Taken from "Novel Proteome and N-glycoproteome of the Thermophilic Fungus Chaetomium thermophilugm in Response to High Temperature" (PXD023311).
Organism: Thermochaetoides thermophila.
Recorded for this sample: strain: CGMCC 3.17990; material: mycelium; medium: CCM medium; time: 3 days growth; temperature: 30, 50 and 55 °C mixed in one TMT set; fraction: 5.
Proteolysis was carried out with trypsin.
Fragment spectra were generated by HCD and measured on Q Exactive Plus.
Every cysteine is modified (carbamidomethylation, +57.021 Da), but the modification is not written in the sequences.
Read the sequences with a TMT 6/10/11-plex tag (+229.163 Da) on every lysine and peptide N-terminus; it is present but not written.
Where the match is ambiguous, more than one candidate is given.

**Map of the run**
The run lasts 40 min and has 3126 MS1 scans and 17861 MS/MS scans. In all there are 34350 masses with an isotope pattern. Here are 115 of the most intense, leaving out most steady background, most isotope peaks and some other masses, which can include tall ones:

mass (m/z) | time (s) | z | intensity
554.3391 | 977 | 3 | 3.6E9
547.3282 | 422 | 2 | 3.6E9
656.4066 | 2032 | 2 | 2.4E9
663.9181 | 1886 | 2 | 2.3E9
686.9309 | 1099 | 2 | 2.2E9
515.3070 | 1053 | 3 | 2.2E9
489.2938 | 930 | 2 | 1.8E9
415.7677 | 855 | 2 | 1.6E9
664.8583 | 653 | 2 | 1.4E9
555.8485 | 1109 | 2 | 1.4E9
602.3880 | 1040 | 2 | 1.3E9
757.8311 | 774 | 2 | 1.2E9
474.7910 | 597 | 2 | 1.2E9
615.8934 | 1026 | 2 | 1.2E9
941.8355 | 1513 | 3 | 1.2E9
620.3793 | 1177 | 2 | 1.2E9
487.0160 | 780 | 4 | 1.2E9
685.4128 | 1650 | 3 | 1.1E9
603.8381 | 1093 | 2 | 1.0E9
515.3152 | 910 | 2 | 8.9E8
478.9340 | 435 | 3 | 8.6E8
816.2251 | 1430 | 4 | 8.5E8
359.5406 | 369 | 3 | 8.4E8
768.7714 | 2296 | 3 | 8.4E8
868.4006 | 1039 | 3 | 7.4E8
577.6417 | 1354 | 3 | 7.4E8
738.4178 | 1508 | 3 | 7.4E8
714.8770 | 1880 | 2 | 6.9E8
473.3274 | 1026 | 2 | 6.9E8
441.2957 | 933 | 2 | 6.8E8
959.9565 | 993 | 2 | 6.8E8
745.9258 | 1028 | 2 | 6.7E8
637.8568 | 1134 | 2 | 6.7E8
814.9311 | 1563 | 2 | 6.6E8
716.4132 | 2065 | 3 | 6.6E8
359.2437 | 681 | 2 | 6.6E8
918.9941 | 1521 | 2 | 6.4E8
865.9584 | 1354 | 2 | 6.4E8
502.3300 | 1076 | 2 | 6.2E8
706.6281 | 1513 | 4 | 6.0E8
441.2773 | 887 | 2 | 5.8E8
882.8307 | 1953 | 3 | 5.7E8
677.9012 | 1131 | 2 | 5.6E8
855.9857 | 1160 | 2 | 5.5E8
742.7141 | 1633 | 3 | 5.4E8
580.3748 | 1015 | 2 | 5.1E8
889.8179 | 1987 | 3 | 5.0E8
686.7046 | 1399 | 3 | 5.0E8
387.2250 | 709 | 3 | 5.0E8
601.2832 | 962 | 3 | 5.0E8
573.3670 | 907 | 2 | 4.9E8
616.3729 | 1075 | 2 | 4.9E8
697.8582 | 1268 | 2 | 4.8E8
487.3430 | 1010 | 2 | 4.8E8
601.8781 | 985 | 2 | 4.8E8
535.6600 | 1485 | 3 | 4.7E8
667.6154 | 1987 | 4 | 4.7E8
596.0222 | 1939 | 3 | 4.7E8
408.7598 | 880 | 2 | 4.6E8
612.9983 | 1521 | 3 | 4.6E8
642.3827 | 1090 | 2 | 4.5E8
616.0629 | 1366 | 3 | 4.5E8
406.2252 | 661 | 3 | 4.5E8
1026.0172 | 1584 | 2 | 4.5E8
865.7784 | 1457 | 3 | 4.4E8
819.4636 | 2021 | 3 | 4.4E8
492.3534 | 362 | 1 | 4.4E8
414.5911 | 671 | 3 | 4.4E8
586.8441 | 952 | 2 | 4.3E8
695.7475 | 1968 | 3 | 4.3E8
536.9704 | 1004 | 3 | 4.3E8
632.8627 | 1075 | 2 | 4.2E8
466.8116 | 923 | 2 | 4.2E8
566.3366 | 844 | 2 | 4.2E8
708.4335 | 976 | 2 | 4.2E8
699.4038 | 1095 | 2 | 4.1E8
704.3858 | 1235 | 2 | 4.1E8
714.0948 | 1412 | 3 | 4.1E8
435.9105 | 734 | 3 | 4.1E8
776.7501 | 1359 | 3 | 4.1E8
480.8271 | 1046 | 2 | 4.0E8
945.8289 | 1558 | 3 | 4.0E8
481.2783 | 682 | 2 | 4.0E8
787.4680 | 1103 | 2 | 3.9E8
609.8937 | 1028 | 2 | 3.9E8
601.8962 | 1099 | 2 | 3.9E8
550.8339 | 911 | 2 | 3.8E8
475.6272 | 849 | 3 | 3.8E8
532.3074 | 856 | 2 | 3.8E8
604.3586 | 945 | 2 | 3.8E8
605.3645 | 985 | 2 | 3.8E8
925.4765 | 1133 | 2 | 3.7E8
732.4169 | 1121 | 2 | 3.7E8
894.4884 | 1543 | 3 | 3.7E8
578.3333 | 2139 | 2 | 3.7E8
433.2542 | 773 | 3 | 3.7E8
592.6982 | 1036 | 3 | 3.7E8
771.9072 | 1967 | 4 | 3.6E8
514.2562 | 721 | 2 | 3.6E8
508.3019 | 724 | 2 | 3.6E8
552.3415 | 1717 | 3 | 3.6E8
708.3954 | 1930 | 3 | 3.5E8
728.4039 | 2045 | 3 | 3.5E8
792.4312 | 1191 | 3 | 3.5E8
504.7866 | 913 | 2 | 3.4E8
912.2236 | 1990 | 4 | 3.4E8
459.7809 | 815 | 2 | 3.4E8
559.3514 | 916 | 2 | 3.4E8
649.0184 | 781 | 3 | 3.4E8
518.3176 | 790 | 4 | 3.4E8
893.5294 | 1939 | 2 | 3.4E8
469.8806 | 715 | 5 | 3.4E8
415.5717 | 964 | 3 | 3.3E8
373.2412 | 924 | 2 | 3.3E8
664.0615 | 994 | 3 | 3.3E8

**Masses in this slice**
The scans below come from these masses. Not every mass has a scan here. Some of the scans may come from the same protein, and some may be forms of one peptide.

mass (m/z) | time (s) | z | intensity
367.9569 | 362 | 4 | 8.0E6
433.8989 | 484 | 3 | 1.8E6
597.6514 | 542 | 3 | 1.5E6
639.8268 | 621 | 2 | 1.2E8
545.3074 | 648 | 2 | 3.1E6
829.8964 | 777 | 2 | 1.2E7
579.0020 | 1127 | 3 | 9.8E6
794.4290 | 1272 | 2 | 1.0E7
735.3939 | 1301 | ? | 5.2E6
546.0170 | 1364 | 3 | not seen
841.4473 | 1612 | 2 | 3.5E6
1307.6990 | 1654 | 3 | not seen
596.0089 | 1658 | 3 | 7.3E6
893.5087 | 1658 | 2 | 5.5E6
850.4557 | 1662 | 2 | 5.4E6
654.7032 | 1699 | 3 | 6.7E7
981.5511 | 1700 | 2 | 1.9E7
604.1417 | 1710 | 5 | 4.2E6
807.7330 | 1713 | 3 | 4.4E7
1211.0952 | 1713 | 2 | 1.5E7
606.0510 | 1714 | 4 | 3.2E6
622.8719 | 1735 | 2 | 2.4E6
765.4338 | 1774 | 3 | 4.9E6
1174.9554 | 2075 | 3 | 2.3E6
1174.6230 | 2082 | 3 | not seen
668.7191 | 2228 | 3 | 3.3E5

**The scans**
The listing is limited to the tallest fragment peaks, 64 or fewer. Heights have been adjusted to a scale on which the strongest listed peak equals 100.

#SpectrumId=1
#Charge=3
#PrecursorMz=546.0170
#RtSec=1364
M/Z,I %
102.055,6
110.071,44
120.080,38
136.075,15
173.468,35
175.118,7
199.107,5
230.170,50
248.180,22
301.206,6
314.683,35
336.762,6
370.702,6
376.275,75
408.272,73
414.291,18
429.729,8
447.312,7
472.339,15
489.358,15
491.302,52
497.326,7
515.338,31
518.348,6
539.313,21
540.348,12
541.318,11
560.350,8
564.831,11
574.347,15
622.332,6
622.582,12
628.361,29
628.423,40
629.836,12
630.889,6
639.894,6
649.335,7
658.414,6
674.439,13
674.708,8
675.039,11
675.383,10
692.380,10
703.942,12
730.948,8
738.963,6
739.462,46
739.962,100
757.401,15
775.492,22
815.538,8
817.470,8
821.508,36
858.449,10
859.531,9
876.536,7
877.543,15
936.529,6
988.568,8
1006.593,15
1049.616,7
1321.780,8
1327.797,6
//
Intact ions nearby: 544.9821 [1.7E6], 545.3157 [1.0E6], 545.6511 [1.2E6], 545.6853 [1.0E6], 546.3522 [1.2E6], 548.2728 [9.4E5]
Top candidate: KLDFGQLK
Confidence: almost certain
Matched peaks: {"F immonium": 120.080, "cleaved tag": 230.170, "y1": 376.275, "b3(2+)": 408.272, "y2": 489.358, "b6(2+)": 574.347, "b7(2+)": 630.889, "y4": 674.439, "b3": 815.538, "y5": 821.508, "y6": 936.529, "y7": 1049.616}
Probably co-isolated: AITLFTEHDK, 3+, precursor 544.98. Ions: b2 414.291, y2 491.302, b3 515.338, y3 628.361, b4 628.423, y4 757.401, b5 775.492, y5 858.449, b6 876.536

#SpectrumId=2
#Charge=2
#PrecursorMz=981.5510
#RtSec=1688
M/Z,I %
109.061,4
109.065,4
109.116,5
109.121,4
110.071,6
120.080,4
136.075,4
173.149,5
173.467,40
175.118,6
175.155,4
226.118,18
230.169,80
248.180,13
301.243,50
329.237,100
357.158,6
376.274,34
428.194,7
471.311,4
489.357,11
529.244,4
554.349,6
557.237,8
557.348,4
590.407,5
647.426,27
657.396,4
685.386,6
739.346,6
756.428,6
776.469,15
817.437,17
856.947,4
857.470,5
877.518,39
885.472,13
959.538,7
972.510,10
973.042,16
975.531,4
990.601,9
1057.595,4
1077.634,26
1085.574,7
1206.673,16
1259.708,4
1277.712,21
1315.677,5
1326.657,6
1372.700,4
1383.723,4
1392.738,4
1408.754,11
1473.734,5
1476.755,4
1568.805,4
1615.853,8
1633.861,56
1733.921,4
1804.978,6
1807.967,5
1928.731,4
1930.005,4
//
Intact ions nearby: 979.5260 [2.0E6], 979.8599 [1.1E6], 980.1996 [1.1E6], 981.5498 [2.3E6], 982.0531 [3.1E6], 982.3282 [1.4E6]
Top candidate: VPQMAESITEGTLK
Confidence: almost certain
Matched peaks: {"internal-PQ": 226.118, "cleaved tag": 230.169, "a1": 301.243, "b1": 329.237, "internal-PQM": 357.158, "y1": 376.274, "internal-PQMA": 428.194, "y2": 489.357, "b3": 554.349, "internal-PQMAE": 557.237, "y3": 590.407, "y4": 647.426, "a4": 657.396, "b4": 685.386, "b5": 756.428, "y5": 776.469, "y13(2+)": 817.437, "a6": 857.470, "y6": 877.518, "b6": 885.472, "b7": 972.510, "parent-NH3(2+)": 973.042, "y7": 990.601, "a8": 1057.595, "y8": 1077.634, "b8": 1085.574, "y9": 1206.673, "y10-H2O": 1259.708, "y10": 1277.712, "b10": 1315.677, "b11": 1372.700, "y11": 1408.754, "b12": 1473.734, "b13-H2O": 1568.805, "y13-H2O": 1615.853, "y13": 1633.861}

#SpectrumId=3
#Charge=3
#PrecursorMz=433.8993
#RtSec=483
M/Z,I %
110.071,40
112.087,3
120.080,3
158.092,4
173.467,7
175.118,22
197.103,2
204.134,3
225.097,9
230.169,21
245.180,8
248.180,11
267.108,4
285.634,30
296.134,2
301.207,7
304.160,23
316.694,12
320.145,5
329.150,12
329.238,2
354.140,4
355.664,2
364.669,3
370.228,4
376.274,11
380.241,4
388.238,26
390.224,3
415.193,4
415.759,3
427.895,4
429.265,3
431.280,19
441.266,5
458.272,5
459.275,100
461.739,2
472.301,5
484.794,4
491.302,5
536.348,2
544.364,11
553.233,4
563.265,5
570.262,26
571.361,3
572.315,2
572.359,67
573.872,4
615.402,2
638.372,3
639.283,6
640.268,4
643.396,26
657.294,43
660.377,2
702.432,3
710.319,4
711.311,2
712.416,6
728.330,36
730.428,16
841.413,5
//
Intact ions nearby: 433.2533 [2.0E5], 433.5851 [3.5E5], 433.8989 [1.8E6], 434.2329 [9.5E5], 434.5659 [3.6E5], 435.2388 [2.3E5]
Top candidate: ASALASHEER
Confidence: almost certain
Matched peaks: {"H immonium": 110.071, "R-NH3 immonium": 112.087, "y1-NH3": 158.092, "y1": 175.118, "internal-SH-CO": 197.103, "internal-SH": 225.097, "cleaved tag": 230.169, "internal-HE": 267.108, "y4(2+)": 285.634, "internal-ASH": 296.134, "b1": 301.207, "y2": 304.160, "y5-H2O(2+)": 320.145, "y5(2+)": 329.150, "internal-SHE": 354.140, "y6-H2O(2+)": 355.664, "y6(2+)": 364.669, "b2-H2O": 370.228, "b2": 388.238, "y3-H2O": 415.193, "parent-H2O(3+)": 427.895, "a3": 431.280, "b3-H2O": 441.266, "b3": 459.275, "a4": 544.364, "y4-NH3": 553.233, "y4": 570.262, "b4": 572.359, "a5": 615.402, "y5-H2O": 639.283, "y5-NH3": 640.268, "b5": 643.396, "y5": 657.294, "a6": 702.432, "y6-H2O": 710.319, "y6-NH3": 711.311, "b6-H2O": 712.416, "y6": 728.330, "b6": 730.428, "y7": 841.413}

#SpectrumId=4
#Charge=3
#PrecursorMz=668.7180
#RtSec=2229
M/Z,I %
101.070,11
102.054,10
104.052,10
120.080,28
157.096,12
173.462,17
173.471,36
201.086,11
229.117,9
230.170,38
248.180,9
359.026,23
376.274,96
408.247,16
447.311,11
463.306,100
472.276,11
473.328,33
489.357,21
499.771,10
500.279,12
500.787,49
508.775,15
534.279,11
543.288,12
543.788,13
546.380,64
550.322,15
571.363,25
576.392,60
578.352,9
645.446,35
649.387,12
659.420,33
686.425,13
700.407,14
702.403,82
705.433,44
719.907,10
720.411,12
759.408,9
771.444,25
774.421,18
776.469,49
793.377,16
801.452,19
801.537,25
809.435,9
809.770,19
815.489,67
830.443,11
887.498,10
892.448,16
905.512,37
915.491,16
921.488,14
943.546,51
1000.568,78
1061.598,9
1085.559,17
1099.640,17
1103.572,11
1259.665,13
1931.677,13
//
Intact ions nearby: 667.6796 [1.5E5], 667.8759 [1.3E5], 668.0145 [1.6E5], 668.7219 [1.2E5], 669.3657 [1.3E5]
Top candidate: VLEMLQGVEAELSK
Confidence: almost certain
Matched peaks: {"Q immonium": 101.070, "E immonium": 102.054, "M immonium": 104.052, "internal-GV": 157.096, "internal-EA": 201.086, "internal-VE": 229.117, "cleaved tag": 230.170, "y1": 376.274, "y2": 463.306, "b3": 571.363, "y3": 576.392, "b4": 702.403, "y4": 705.433, "y5": 776.469, "b5": 815.489, "y6-H2O": 887.498, "y6": 905.512, "b6": 943.546, "b7": 1000.568, "y8": 1061.598, "b8": 1099.640}
Probably co-isolated: ELTIDNTSVGVVGIK, 3+, precursor 668.40. Ions: y2 489.357, y3 546.380, y4 645.446, b4 686.425, b5 801.452, y6 801.537, b6 915.491, b8 1103.572, b10 1259.665

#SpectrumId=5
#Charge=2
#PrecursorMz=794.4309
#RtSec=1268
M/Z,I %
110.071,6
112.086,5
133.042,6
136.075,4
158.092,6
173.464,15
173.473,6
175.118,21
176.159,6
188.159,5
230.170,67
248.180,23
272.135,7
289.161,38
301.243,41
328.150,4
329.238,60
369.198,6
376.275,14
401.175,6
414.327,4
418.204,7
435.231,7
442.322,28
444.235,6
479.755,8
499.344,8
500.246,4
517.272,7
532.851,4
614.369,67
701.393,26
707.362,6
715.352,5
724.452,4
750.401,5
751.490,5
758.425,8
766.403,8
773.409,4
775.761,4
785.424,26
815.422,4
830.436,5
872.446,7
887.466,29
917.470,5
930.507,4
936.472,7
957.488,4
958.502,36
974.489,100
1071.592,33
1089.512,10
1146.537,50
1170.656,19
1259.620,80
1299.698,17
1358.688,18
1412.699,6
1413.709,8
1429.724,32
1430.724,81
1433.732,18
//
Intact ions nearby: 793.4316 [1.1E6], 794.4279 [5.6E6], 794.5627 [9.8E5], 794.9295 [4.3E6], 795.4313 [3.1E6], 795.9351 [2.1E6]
Top candidate: VLGDGSEALVEGGR
Confidence: almost certain
Matched peaks: {"R-NH3 immonium": 112.086, "y1-NH3": 158.092, "y1": 175.118, "cleaved tag": 230.170, "y3-NH3": 272.135, "y3": 289.161, "a1": 301.243, "b1": 329.238, "y4-NH3": 401.175, "a2": 414.327, "y4": 418.204, "b2": 442.322, "b3": 499.344, "y5-NH3": 500.246, "y5": 517.272, "b4": 614.369, "y7": 701.393, "b6": 758.425, "parent-H2O(2+)": 785.424, "y8": 830.436, "b7": 887.466, "y9": 917.470, "a8": 930.507, "b8": 958.502, "y10": 974.489, "b9": 1071.592, "y11": 1089.512, "y12": 1146.537, "b10": 1170.656, "y13": 1259.620, "b11": 1299.698}

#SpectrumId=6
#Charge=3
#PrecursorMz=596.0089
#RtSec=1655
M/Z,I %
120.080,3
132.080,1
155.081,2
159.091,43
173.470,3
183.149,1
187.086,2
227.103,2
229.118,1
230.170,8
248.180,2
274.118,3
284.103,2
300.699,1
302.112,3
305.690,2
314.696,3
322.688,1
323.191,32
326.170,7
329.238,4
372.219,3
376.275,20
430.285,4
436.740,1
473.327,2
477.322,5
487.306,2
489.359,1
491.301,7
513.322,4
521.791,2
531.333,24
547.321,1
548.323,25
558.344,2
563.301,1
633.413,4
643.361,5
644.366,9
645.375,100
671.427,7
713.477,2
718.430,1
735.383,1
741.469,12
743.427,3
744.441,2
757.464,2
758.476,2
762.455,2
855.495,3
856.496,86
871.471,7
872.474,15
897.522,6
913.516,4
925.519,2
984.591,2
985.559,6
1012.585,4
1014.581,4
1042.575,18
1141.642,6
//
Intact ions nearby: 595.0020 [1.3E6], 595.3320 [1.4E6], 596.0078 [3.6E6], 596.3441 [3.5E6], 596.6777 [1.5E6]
Top candidate: VTTPIN(deam)WVPGDK
Confidence: almost certain
Matched peaks: {"internal-PG": 155.081, "W immonium": 159.091, "internal-IN(deam)": 229.118, "cleaved tag": 230.170, "internal-N(deam)W-CO": 274.118, "internal-N(deam)W": 302.112, "y4(2+)": 323.191, "internal-PIN(deam)": 326.170, "b1": 329.238, "y1": 376.275, "b2": 430.285, "y2": 491.301, "b3-H2O": 513.322, "b3": 531.333, "y3": 548.323, "y4": 645.375, "a5": 713.477, "b5": 741.469, "y5": 744.441, "b6": 856.496, "a7": 1014.581, "b7": 1042.575, "b8": 1141.642}

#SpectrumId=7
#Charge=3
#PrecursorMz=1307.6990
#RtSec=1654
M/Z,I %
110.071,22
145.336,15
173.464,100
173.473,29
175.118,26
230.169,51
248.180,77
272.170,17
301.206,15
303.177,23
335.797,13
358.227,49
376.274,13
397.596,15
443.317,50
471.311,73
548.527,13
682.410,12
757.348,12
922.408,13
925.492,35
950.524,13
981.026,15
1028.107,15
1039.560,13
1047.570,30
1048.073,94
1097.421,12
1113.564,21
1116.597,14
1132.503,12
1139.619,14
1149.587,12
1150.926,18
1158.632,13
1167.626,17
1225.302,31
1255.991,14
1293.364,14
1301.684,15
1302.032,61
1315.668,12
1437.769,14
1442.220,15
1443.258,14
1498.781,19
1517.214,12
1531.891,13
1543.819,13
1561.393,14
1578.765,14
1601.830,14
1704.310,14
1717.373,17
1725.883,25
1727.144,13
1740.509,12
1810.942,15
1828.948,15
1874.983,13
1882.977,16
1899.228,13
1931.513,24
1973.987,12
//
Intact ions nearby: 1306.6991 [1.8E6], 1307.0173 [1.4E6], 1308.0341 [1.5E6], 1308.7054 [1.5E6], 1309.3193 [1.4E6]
Top candidate: no confident match

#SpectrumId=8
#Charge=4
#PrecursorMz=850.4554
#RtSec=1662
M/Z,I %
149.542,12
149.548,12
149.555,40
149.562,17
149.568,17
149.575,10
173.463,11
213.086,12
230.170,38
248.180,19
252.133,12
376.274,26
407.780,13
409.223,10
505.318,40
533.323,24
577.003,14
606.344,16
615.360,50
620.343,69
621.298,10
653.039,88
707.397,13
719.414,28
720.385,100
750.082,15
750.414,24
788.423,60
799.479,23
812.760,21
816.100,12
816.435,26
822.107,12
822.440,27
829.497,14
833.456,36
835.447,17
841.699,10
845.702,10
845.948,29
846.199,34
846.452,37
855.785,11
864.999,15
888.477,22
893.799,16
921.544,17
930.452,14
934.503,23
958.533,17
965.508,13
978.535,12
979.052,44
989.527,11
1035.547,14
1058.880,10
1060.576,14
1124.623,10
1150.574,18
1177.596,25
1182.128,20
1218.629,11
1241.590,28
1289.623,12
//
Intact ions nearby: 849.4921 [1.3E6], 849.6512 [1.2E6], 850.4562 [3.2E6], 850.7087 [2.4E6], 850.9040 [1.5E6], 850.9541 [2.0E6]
Top candidate: ERKVAYLYDMIDYQDTTNVDEK with an M+2 precursor
Confidence: highly likely
Matched peaks: {"cleaved tag": 230.170, "y1": 376.274, "y2": 505.318, "y3": 620.343, "y4": 719.414, "y5-NH3": 816.435, "y5": 833.456, "y6": 934.503, "b12(2+)": 978.535, "y7": 1035.547, "y8": 1150.574}

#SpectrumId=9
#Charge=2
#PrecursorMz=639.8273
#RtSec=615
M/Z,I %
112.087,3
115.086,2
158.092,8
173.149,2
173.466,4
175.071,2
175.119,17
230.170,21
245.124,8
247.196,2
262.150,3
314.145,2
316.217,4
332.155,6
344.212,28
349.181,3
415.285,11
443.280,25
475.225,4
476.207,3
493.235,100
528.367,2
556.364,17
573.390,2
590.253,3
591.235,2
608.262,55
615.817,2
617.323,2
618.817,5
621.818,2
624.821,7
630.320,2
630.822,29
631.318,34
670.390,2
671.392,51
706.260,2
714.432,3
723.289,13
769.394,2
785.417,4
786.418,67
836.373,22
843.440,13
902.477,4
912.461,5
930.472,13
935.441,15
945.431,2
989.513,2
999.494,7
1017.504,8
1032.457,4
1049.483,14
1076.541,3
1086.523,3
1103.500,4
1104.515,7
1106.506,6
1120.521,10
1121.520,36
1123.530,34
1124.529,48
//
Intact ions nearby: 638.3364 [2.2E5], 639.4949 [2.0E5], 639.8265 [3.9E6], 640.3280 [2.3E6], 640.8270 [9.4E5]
Top candidate: NVIDDGSSSR
Confidence: almost certain
Matched peaks: {"R-NH3 immonium": 112.087, "y1-NH3": 158.092, "internal-SS": 175.071, "y1": 175.119, "cleaved tag": 230.170, "y2-NH3": 245.124, "y2": 262.150, "a1": 316.217, "y3-NH3": 332.155, "b1": 344.212, "y3": 349.181, "a2": 415.285, "b2": 443.280, "y5-H2O": 475.225, "y5-NH3": 476.207, "y5": 493.235, "a3": 528.367, "b3": 556.364, "y6-H2O": 590.253, "y6-NH3": 591.235, "y6": 608.262, "parent-H2O(2+)": 630.822, "parent-NH3(2+)": 631.318, "b4": 671.392, "y7-NH3": 706.260, "y7": 723.289, "b5-NH3": 769.394, "b5": 786.418, "y8": 836.373, "b6": 843.440, "a7": 902.477, "b7-H2O": 912.461, "b7": 930.472, "y9": 935.441, "a8": 989.513, "b8-H2O": 999.494, "b8": 1017.504, "b9-H2O": 1086.523}

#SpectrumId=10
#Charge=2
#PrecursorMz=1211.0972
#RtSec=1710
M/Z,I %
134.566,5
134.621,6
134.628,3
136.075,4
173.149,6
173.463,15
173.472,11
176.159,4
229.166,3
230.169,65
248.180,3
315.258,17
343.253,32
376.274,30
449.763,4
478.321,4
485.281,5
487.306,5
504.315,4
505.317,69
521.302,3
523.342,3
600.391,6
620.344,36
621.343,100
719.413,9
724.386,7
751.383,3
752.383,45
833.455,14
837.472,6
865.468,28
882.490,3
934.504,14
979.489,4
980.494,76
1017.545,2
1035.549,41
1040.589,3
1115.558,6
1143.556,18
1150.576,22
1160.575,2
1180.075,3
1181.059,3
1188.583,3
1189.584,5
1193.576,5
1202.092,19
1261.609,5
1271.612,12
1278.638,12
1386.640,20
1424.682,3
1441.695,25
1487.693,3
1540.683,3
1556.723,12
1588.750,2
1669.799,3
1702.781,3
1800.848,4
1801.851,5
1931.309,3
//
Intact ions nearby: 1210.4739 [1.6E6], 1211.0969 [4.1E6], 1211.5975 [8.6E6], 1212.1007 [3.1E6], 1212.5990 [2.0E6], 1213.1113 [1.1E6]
Top candidate: LYDMIDYQDTTNVDEK
Confidence: almost certain
Matched peaks: {"Y immonium": 136.075, "cleaved tag": 230.169, "a1": 315.258, "b1": 343.253, "y1": 376.274, "a2": 478.321, "y2-H2O": 487.306, "y2": 505.317, "y3": 620.344, "b3": 621.343, "y4": 719.413, "a4": 724.386, "b4": 752.383, "y5": 833.455, "a5": 837.472, "b5": 865.468, "y6": 934.504, "b6": 980.494, "y7-H2O": 1017.545, "y7": 1035.549, "a7": 1115.558, "b7": 1143.556, "y8": 1150.576, "parent-H2O(2+)": 1202.092, "y9-NH3": 1261.609, "b8": 1271.612, "y9": 1278.638, "b9": 1386.640, "y10-NH3": 1424.682, "y10": 1441.695, "b10": 1487.693, "y11": 1556.723, "b11": 1588.750, "y12": 1669.799, "b12": 1702.781, "y13": 1800.848, "b13": 1801.851}

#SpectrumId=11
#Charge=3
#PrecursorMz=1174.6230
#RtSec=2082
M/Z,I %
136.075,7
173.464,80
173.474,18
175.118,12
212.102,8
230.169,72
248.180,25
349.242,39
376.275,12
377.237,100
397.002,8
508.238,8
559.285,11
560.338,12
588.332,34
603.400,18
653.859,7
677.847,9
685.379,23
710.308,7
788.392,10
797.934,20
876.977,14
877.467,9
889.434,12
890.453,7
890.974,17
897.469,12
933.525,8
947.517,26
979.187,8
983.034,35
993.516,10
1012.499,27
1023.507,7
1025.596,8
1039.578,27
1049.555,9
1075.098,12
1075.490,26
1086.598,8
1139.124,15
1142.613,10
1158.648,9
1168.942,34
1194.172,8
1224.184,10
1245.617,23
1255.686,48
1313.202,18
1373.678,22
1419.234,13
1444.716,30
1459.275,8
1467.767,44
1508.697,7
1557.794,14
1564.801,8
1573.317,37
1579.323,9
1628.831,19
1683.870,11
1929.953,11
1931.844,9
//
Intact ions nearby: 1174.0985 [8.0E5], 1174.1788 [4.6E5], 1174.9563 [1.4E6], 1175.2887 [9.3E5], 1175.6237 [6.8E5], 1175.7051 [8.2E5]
Top candidate: FPNPPDDKPQWLALAQAVWTTQASPER
Confidence: almost certain
Matched peaks: {"y1": 175.118, "internal-PN": 212.102, "cleaved tag": 230.169, "a1": 349.242, "b1": 377.237, "y5": 559.285, "a3": 560.338, "b3": 588.332, "b4": 685.379, "y7": 788.392, "b10(2+)": 797.934, "y8": 889.434, "b11(2+)": 890.974, "b6": 897.469, "b12(2+)": 947.517, "b13(2+)": 983.034, "b7": 1012.499, "b14(2+)": 1039.578, "b15(2+)": 1075.098, "b16(2+)": 1139.124, "parent-NH3(3+)": 1168.942, "b18(2+)": 1224.184, "y11": 1245.617, "y20(2+)": 1255.686, "y21(2+)": 1313.202, "y12": 1373.678, "y23(2+)": 1419.234, "y13": 1444.716, "y24-NH3(2+)": 1459.275, "y24(2+)": 1467.767, "y14": 1557.794, "y26-NH3(2+)": 1564.801, "y26(2+)": 1573.317, "y15": 1628.831}

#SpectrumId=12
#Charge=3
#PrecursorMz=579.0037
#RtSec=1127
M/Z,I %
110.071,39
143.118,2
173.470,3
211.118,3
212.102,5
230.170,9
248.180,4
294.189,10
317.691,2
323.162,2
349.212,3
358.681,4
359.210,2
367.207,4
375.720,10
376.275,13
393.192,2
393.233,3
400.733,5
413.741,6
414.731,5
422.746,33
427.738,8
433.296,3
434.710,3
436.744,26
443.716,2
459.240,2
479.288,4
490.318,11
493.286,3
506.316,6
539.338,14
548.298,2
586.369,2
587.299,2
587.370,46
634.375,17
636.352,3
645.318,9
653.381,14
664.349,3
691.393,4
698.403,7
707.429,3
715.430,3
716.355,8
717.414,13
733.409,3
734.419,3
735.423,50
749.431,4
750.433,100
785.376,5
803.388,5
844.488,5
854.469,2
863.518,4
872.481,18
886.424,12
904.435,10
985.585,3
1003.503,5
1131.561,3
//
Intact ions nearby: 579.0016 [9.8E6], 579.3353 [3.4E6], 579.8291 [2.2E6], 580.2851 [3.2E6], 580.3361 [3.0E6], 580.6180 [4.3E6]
Top candidate: YIQTHIPNYK
Confidence: almost certain
Matched peaks: {"H immonium": 110.071, "internal-PN": 212.102, "cleaved tag": 230.170, "y4-NH3(2+)": 367.207, "y4(2+)": 375.720, "y1": 376.275, "b1": 393.233, "b5-H2O(2+)": 427.738, "b5(2+)": 436.744, "b6(2+)": 493.286, "b2": 506.316, "y2": 539.338, "b3": 634.375, "y3-NH3": 636.352, "y3": 653.381, "a4": 707.429, "b4-H2O": 717.414, "y4-NH3": 733.409, "b4": 735.423, "y4": 750.433, "a5": 844.488, "b5-H2O": 854.469, "y5": 863.518, "b5": 872.481}

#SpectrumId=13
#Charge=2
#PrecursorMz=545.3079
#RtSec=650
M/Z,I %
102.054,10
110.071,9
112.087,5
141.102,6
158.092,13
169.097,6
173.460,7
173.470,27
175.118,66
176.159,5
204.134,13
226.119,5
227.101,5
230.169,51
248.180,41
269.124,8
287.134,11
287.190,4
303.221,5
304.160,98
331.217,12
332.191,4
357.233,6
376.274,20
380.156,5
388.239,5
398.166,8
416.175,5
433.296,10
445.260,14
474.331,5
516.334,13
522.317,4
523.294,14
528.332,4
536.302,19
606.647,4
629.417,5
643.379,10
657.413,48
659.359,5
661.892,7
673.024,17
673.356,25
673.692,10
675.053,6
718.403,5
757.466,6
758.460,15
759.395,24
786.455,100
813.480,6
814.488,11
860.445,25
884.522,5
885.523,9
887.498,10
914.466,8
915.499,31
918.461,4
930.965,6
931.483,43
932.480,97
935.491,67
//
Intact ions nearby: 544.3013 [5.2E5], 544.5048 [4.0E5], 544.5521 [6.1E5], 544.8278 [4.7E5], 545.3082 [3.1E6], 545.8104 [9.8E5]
Top candidate: TGGVIEER
Confidence: more likely than not
Matched peaks: {"E immonium": 102.054, "R-NH3 immonium": 112.087, "y1-NH3": 158.092, "y1": 175.118, "cleaved tag": 230.169, "y2-NH3": 287.134, "a1": 303.221, "y2": 304.160, "b1": 331.217, "b2": 388.239, "y3-NH3": 416.175, "b3": 445.260, "parent-H2O(2+)": 536.302, "a5": 629.417, "b5": 657.413, "a6": 758.460, "y7": 759.395, "b6": 786.455, "a7": 887.498, "b7": 915.499}

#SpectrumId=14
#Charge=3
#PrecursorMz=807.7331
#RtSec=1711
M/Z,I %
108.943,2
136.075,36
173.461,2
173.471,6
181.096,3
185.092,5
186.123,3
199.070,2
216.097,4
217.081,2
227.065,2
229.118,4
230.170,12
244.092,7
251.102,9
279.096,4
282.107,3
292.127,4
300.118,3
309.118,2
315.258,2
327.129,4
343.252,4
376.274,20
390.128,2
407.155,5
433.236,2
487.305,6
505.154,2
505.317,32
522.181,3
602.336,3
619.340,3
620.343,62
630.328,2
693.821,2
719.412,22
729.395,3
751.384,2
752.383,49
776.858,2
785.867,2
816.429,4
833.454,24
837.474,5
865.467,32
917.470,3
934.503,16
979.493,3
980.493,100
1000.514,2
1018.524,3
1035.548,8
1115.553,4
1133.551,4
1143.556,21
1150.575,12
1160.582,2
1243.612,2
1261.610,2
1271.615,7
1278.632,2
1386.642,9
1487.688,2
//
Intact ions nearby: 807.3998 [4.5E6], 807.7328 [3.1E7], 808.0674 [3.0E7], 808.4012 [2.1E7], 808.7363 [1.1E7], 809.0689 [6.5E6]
The same neutral mass as scan 10, in a different charge state and at about the same time. Recurring here: scan 10's y2, y3, y4, y5, y6, y7, y8 and y9.
Top candidate: LYDMIDYQDTTNVDEK
Confidence: almost certain
Matched peaks: {"Y immonium": 136.075, "internal-DT-H2O": 199.070, "internal-TN": 216.097, "internal-DT": 217.081, "internal-ID": 229.118, "cleaved tag": 230.170, "internal-QD": 244.092, "internal-YD-CO": 251.102, "internal-YD": 279.096, "internal-YQ": 292.127, "a1": 315.258, "b1": 343.252, "y1": 376.274, "internal-DYQ": 407.155, "y2-H2O": 487.305, "y2": 505.317, "internal-DYQD": 522.181, "y3-H2O": 602.336, "y3": 620.343, "y4": 719.412, "b4": 752.383, "y5-NH3": 816.429, "y5": 833.454, "a5": 837.474, "b5": 865.467, "y6-NH3": 917.470, "y6": 934.503, "b6": 980.493, "y7-NH3": 1018.524, "y7": 1035.548, "y8-NH3": 1133.551, "b7": 1143.556, "y8": 1150.575, "a8": 1243.612, "y9-NH3": 1261.610, "b8": 1271.615, "y9": 1278.632, "b9": 1386.642, "b10": 1487.688}

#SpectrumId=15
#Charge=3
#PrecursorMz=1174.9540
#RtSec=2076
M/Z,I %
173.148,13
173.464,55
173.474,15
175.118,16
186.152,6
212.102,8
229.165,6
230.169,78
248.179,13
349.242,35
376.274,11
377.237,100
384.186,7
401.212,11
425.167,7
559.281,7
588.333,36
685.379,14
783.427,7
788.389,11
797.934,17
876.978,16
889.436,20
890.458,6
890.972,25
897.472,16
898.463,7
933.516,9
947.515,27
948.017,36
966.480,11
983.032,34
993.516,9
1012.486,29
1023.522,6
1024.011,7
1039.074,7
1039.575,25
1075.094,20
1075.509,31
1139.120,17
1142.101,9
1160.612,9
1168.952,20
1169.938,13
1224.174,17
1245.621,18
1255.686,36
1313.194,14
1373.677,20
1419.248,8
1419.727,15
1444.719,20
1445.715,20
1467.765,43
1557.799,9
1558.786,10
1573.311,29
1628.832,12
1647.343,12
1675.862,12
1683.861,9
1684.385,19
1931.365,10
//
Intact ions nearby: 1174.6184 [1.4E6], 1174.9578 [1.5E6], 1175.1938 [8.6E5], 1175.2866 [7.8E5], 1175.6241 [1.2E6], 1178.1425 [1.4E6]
Top candidate: FPNPPDDKPQWLALAQAVWTTQASPER with an M+1 precursor
Confidence: almost certain
Matched peaks: {"y1": 175.118, "internal-PN": 212.102, "cleaved tag": 230.169, "a1": 349.242, "b1": 377.237, "y3-NH3": 384.186, "y3": 401.212, "internal-PPDD": 425.167, "y5": 559.281, "b3": 588.333, "b4": 685.379, "y7": 788.389, "b10(2+)": 797.934, "y8": 889.436, "b11(2+)": 890.972, "b6": 897.472, "b12(2+)": 947.515, "b12(2+) M+1": 948.017, "b13(2+)": 983.032, "b7": 1012.486, "b14(2+)": 1039.575, "b15(2+)": 1075.094, "y9": 1075.509, "b16(2+)": 1139.120, "parent-NH3(3+)": 1168.952, "b18(2+)": 1224.174, "y11": 1245.621, "y20(2+)": 1255.686, "y21(2+)": 1313.194, "y12": 1373.677, "y23(2+)": 1419.248, "y13": 1444.719, "y13 M+1": 1445.715, "y24(2+)": 1467.765, "y14": 1557.799, "y26(2+)": 1573.311, "y15": 1628.832}

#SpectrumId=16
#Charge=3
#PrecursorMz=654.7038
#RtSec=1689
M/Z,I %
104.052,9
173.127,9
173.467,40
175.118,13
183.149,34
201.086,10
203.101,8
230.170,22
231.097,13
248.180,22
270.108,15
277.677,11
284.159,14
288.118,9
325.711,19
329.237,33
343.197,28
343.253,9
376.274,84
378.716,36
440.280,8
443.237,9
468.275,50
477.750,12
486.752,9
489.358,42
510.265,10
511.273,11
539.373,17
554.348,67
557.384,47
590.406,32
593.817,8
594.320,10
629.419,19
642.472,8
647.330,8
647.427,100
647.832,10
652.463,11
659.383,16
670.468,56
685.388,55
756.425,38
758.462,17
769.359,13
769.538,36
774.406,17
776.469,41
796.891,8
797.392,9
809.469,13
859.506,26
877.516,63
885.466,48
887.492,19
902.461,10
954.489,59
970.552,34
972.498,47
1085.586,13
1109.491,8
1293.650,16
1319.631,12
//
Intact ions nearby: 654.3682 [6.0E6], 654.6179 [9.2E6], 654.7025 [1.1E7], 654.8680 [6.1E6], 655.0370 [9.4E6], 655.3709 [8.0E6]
Same neutral mass as scan 2, at another charge and at about the same time. Shared peaks include that scan's b7, b8, y1, y2, y3, y4, y5 and y6.
Top candidate: VPQMAESITEGTLK
Confidence: almost certain
Matched peaks: {"M immonium": 104.052, "internal-AE": 201.086, "internal-TE-CO": 203.101, "cleaved tag": 230.170, "internal-TE": 231.097, "internal-AES-H2O": 270.108, "internal-AES": 288.118, "b1": 329.237, "y1": 376.274, "y2": 489.358, "b3": 554.348, "y3": 590.406, "y4-H2O": 629.419, "y4": 647.427, "b4": 685.388, "b5": 756.425, "y5-H2O": 758.462, "y5": 776.469, "y6-H2O": 859.506, "y6": 877.516, "b6": 885.466, "b7-H2O": 954.489, "b7": 972.498, "b8": 1085.586}

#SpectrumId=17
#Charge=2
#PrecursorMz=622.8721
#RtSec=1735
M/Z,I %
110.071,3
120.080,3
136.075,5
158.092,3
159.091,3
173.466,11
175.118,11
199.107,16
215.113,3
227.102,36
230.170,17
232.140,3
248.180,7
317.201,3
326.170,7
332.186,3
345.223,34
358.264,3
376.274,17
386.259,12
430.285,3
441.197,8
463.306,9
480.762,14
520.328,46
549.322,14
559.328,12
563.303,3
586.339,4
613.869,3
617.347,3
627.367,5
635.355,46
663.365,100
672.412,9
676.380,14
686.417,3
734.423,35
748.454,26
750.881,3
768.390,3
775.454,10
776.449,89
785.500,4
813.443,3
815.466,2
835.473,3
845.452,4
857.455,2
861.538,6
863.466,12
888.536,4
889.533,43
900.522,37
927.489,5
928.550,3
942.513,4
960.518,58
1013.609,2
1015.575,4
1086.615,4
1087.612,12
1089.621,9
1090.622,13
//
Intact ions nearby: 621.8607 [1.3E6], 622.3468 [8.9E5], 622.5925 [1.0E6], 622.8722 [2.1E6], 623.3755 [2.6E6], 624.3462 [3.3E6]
Top candidate: SLEILDLGR
Confidence: almost certain
Matched peaks: {"y1-NH3": 158.092, "y1": 175.118, "y2-NH3": 215.113, "cleaved tag": 230.170, "y2": 232.140, "b1": 317.201, "y3": 345.223, "b2": 430.285, "b3": 559.328, "parent-H2O(2+)": 613.869, "b4": 672.412, "y6": 686.417, "b5": 785.500, "y7": 815.466, "b6": 900.522, "y8": 928.550, "b7": 1013.609}

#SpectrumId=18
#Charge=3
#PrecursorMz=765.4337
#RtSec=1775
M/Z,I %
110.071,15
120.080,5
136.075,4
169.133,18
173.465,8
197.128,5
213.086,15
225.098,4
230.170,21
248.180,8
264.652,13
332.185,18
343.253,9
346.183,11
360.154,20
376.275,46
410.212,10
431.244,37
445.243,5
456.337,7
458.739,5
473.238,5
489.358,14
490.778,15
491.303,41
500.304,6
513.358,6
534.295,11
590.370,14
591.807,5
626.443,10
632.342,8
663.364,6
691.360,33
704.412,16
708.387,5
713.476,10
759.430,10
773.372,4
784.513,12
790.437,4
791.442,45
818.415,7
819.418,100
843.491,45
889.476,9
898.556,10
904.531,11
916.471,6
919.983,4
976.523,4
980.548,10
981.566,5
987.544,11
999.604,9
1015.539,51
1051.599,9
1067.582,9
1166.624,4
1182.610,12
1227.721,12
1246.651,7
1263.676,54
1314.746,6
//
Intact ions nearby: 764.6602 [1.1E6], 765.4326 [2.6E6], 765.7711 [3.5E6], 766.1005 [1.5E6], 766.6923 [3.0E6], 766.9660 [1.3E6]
Top candidate: LIGLSANTLDSHE(-h2o)GWIK
Confidence: highly likely
Matched peaks: {"H immonium": 110.071, "cleaved tag": 230.170, "b1": 343.253, "y1": 376.275, "b2": 456.337, "y2": 489.358, "y6(2+)": 490.778, "b3": 513.358, "y7(2+)": 534.295, "y8(2+)": 591.807, "b4": 626.443, "b5": 713.476, "parent-H2O(3+)": 759.430, "b6": 784.513, "y5": 843.491, "b7": 898.556, "y15(2+)": 919.983, "y16(2+)": 976.523, "y6": 980.548, "b8": 999.604, "y7": 1067.582, "y8": 1182.610, "b10": 1227.721, "b11": 1314.746}

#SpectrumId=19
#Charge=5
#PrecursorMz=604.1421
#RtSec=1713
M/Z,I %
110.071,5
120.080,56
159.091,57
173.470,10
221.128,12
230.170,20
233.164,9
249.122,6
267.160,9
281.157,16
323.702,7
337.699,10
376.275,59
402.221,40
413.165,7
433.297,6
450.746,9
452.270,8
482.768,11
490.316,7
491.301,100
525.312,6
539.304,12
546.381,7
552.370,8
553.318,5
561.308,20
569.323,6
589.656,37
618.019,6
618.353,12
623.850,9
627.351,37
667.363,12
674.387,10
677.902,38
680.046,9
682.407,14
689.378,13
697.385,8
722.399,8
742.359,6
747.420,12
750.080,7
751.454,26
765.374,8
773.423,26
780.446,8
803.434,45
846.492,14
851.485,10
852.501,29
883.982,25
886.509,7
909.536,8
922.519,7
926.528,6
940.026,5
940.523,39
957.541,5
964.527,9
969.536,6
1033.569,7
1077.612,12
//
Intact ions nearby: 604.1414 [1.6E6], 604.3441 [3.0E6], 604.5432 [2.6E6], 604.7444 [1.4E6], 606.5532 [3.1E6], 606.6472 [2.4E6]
Top candidate: HGHIEPPKPGEELWVTFIDK
Confidence: almost certain
Matched peaks: {"H immonium": 110.071, "F immonium": 120.080, "W immonium": 159.091, "internal-TF-CO": 221.128, "cleaved tag": 230.170, "internal-TF": 249.122, "b3(2+)": 281.157, "b4(2+)": 337.699, "y1": 376.275, "b5(2+)": 402.221, "internal-PGEE": 413.165, "b6(2+)": 450.746, "b8(3+)": 452.270, "y2": 491.301, "internal-PPK": 552.370, "b3": 561.308, "y7(2+)": 569.323, "b12(3+)": 589.656, "b13(3+)": 627.351, "b4": 674.387, "b8(2+)": 677.902, "b14(3+)": 689.378, "b15(3+)": 722.399, "y4": 751.454, "b5": 803.434, "y5": 852.501, "b12(2+)": 883.982, "b13(2+)": 940.523, "b14(2+)": 1033.569}

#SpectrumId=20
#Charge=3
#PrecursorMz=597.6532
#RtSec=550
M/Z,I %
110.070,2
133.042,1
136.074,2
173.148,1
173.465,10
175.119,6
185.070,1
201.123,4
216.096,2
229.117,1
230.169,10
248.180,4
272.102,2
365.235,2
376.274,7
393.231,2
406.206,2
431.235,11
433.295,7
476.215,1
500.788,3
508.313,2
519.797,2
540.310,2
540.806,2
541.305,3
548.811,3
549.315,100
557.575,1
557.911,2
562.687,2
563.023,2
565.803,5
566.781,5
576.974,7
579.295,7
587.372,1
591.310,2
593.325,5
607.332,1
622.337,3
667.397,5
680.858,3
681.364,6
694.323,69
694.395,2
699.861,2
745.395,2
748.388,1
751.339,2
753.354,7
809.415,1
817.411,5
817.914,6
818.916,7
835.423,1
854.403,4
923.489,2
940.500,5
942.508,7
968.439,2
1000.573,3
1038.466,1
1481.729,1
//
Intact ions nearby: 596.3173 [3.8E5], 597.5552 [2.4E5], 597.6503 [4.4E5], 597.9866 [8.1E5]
Top candidate: YADDPPKDQQR
Confidence: highly likely
Matched peaks: {"Y immonium": 136.074, "y1": 175.119, "cleaved tag": 230.169, "a1": 365.235, "b1": 393.231, "y3": 431.235, "y6(2+)": 500.788, "y7-H2O(2+)": 540.310, "y7-NH3(2+)": 540.806, "y7(2+)": 549.315, "b3": 579.295, "internal-DPPK": 667.397, "b8(2+)": 680.858, "b4": 694.323, "y10(2+)": 699.861, "y6": 1000.573}

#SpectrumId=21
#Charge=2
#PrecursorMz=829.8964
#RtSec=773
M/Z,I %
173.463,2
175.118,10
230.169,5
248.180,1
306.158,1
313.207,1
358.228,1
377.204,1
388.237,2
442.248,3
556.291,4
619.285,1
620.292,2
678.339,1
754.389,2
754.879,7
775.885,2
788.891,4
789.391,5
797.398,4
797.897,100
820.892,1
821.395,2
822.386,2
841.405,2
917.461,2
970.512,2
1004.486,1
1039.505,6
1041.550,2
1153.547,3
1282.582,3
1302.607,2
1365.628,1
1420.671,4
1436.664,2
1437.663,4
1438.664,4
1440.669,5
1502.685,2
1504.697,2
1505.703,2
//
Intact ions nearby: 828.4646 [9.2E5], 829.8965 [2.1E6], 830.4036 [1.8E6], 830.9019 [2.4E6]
Top candidate: M(ox)ENPTYSSTLDR
Confidence: highly likely
Matched peaks: {"y1": 175.118, "cleaved tag": 230.169, "b1": 377.204, "b2-CH4SO": 442.248, "b3-CH4SO": 556.291, "b3": 620.292, "y6": 678.339, "b5-CH4SO": 754.389, "parent-CH4SO(2+)": 797.897, "parent-H2O(2+)": 820.892, "y7": 841.405, "b6-CH4SO": 917.461, "b7-CH4SO": 1004.486, "y9": 1039.505, "y10": 1153.547, "y11": 1282.582, "b11-CH4SO": 1420.671}

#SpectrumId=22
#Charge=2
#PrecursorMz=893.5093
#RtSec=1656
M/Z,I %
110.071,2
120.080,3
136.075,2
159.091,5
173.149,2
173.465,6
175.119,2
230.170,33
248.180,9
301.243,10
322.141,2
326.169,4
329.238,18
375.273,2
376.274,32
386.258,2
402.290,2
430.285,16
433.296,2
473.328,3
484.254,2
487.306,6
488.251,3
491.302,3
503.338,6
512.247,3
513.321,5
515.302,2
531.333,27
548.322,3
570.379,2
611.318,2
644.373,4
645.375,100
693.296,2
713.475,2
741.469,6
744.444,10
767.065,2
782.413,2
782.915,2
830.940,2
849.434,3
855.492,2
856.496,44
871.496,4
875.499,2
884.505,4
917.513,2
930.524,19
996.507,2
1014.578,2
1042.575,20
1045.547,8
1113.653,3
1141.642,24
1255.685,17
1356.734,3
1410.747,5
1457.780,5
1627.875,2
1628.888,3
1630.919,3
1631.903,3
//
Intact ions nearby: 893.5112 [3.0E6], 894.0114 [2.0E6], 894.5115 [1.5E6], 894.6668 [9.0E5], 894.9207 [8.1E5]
Same neutral mass as scan 6, in a different charge state and at about the same time. The peaks in common include that scan's b6, b7, b8, y1, y2, y3, y4 and y5.
Top candidate: VTTPIN(deam)WVPGDK
Confidence: almost certain
Matched peaks: {"W immonium": 159.091, "cleaved tag": 230.170, "a1": 301.243, "internal-PIN(deam)": 326.169, "b1": 329.238, "y1": 376.274, "a2": 402.290, "b2": 430.285, "y2": 491.302, "a3": 503.338, "internal-PIN(deam)W": 512.247, "b3-H2O": 513.321, "b3": 531.333, "y3": 548.322, "internal-PIN(deam)WV": 611.318, "y4": 645.375, "a5": 713.475, "b5": 741.469, "y5": 744.444, "b6": 856.496, "parent-H2O(2+)": 884.505, "y6": 930.524, "a7": 1014.578, "b7": 1042.575, "y7": 1045.547, "a8": 1113.653, "b8": 1141.642, "y9": 1255.685, "y10": 1356.734, "b11": 1410.747, "y11": 1457.780}

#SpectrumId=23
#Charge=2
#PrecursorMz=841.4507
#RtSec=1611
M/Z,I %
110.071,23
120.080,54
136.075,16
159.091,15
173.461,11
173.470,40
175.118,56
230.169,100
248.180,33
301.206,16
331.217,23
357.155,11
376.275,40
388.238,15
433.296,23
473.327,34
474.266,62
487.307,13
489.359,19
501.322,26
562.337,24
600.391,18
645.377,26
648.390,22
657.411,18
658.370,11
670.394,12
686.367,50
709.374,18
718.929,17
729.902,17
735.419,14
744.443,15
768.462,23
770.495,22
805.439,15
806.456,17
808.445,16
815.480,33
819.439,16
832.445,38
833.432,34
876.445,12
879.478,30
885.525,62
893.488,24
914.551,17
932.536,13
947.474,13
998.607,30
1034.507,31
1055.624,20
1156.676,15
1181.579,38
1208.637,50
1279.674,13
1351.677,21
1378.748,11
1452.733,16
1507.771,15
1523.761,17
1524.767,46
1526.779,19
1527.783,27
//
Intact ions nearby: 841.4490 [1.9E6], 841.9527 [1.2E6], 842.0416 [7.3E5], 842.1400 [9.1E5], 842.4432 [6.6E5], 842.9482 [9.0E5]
Top candidate: TGLFSASLSDAVER
Confidence: almost certain
Matched peaks: {"F immonium": 120.080, "y1": 175.118, "cleaved tag": 230.169, "b1": 331.217, "b2": 388.238, "a3": 473.327, "y4": 474.266, "b3": 501.322, "b4": 648.390, "b5": 735.419, "b6": 806.456, "parent-H2O(2+)": 832.445, "y8": 876.445, "b7": 893.488, "y9": 947.474, "y10": 1034.507, "y11": 1181.579, "b10": 1208.637, "b11": 1279.674, "y13": 1351.677, "b12": 1378.748, "b13": 1507.771}

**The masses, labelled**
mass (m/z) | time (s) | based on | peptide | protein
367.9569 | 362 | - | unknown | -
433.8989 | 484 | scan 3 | ASALASHEER | Uncharacterized protein (G0S647)
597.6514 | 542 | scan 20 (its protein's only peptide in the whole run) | YADDPPKDQQR | Uncharacterized protein (G0SBS6) (rests on one peptide)
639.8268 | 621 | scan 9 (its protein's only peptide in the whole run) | NVIDDGSSSR | Mitochondrial import inner membrane translocase subunit TIM44 (G0SC98) (rests on one peptide)
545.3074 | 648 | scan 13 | TGGVIEER (uncertain) | ATP-dependent RNA helicase (G0RYG4), if the peptide is right
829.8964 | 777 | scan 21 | M(ox)ENPTYSSTLDR | Uncharacterized protein (G0S647)
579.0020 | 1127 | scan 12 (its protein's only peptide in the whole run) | YIQTHIPNYK | ribose-phosphate diphosphokinase (G0RXY6) (rests on one peptide)
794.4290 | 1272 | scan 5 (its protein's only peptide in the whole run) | VLGDGSEALVEGGR | DUF218 domain-containing protein (G0SGM7) (rests on one peptide)
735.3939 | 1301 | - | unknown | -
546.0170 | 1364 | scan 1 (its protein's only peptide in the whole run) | KLDFGQLK | Protein kinase domain-containing protein (G0SFC6) (rests on one peptide)
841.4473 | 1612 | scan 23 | TGLFSASLSDAVER | ATP-dependent RNA helicase (G0RYG4)
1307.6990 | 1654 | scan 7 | unknown | -
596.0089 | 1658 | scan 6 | VTTPIN(deam)WVPGDK | Putative mitochondrial peroxiredoxin prx1 protein (G0SAT5)
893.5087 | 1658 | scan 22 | VTTPIN(deam)WVPGDK | Putative mitochondrial peroxiredoxin prx1 protein (G0SAT5)
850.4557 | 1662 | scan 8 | ERKVAYLYDMIDYQDTTNVDEK with an M+2 precursor | Putative mitochondrial peroxiredoxin prx1 protein (G0SAT5)
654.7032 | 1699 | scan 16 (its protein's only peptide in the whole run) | VPQMAESITEGTLK | dihydrolipoyllysine-residue succinyltransferase (G0SAX9) (rests on one peptide)
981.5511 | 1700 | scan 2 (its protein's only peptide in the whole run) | VPQMAESITEGTLK | dihydrolipoyllysine-residue succinyltransferase (G0SAX9) (rests on one peptide)
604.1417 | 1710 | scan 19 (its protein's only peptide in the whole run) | HGHIEPPKPGEELWVTFIDK | Putative 2 iron, 2 sulfur cluster binding protein (G0S5P6) (rests on one peptide)
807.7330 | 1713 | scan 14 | LYDMIDYQDTTNVDEK | Putative mitochondrial peroxiredoxin prx1 protein (G0SAT5)
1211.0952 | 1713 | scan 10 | LYDMIDYQDTTNVDEK | Putative mitochondrial peroxiredoxin prx1 protein (G0SAT5)
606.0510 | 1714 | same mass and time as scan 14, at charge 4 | LYDMIDYQDTTNVDEK | Putative mitochondrial peroxiredoxin prx1 protein (G0SAT5)
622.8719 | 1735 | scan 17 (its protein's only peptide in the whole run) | SLEILDLGR | Uncharacterized protein (G0RZ67) (rests on one peptide)
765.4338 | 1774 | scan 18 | LIGLSANTLDSHE(-h2o)GWIK | Putative mitochondrial peroxiredoxin prx1 protein (G0SAT5)
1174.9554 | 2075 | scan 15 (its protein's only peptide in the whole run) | FPNPPDDKPQWLALAQAVWTTQASPER with an M+1 precursor | Mannan endo-1,6-alpha-mannosidase (G0S3F2) (rests on one peptide)
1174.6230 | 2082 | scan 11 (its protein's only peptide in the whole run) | FPNPPDDKPQWLALAQAVWTTQASPER | Mannan endo-1,6-alpha-mannosidase (G0S3F2) (rests on one peptide)
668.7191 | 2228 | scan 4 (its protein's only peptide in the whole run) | VLEMLQGVEAELSK | ABC1 atypical kinase-like domain-containing protein (G0SGV4) (rests on one peptide)

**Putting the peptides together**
- Scans 3 and 21: 2 peptides of Uncharacterized protein (CTHT_0034160, G0S647, Chaetomium thermophilum). These scans cover residues 369-380 and 558-567 of its 686 residues.
- Scans 6, 8, 10, 14, 18 and 22: 4 peptides of Putative mitochondrial peroxiredoxin prx1 protein (CTHT_0047710, G0SAT5, Chaetomium thermophilum). These scans cover residues 73-89, 108-129 and 179-190 of its 225 residues.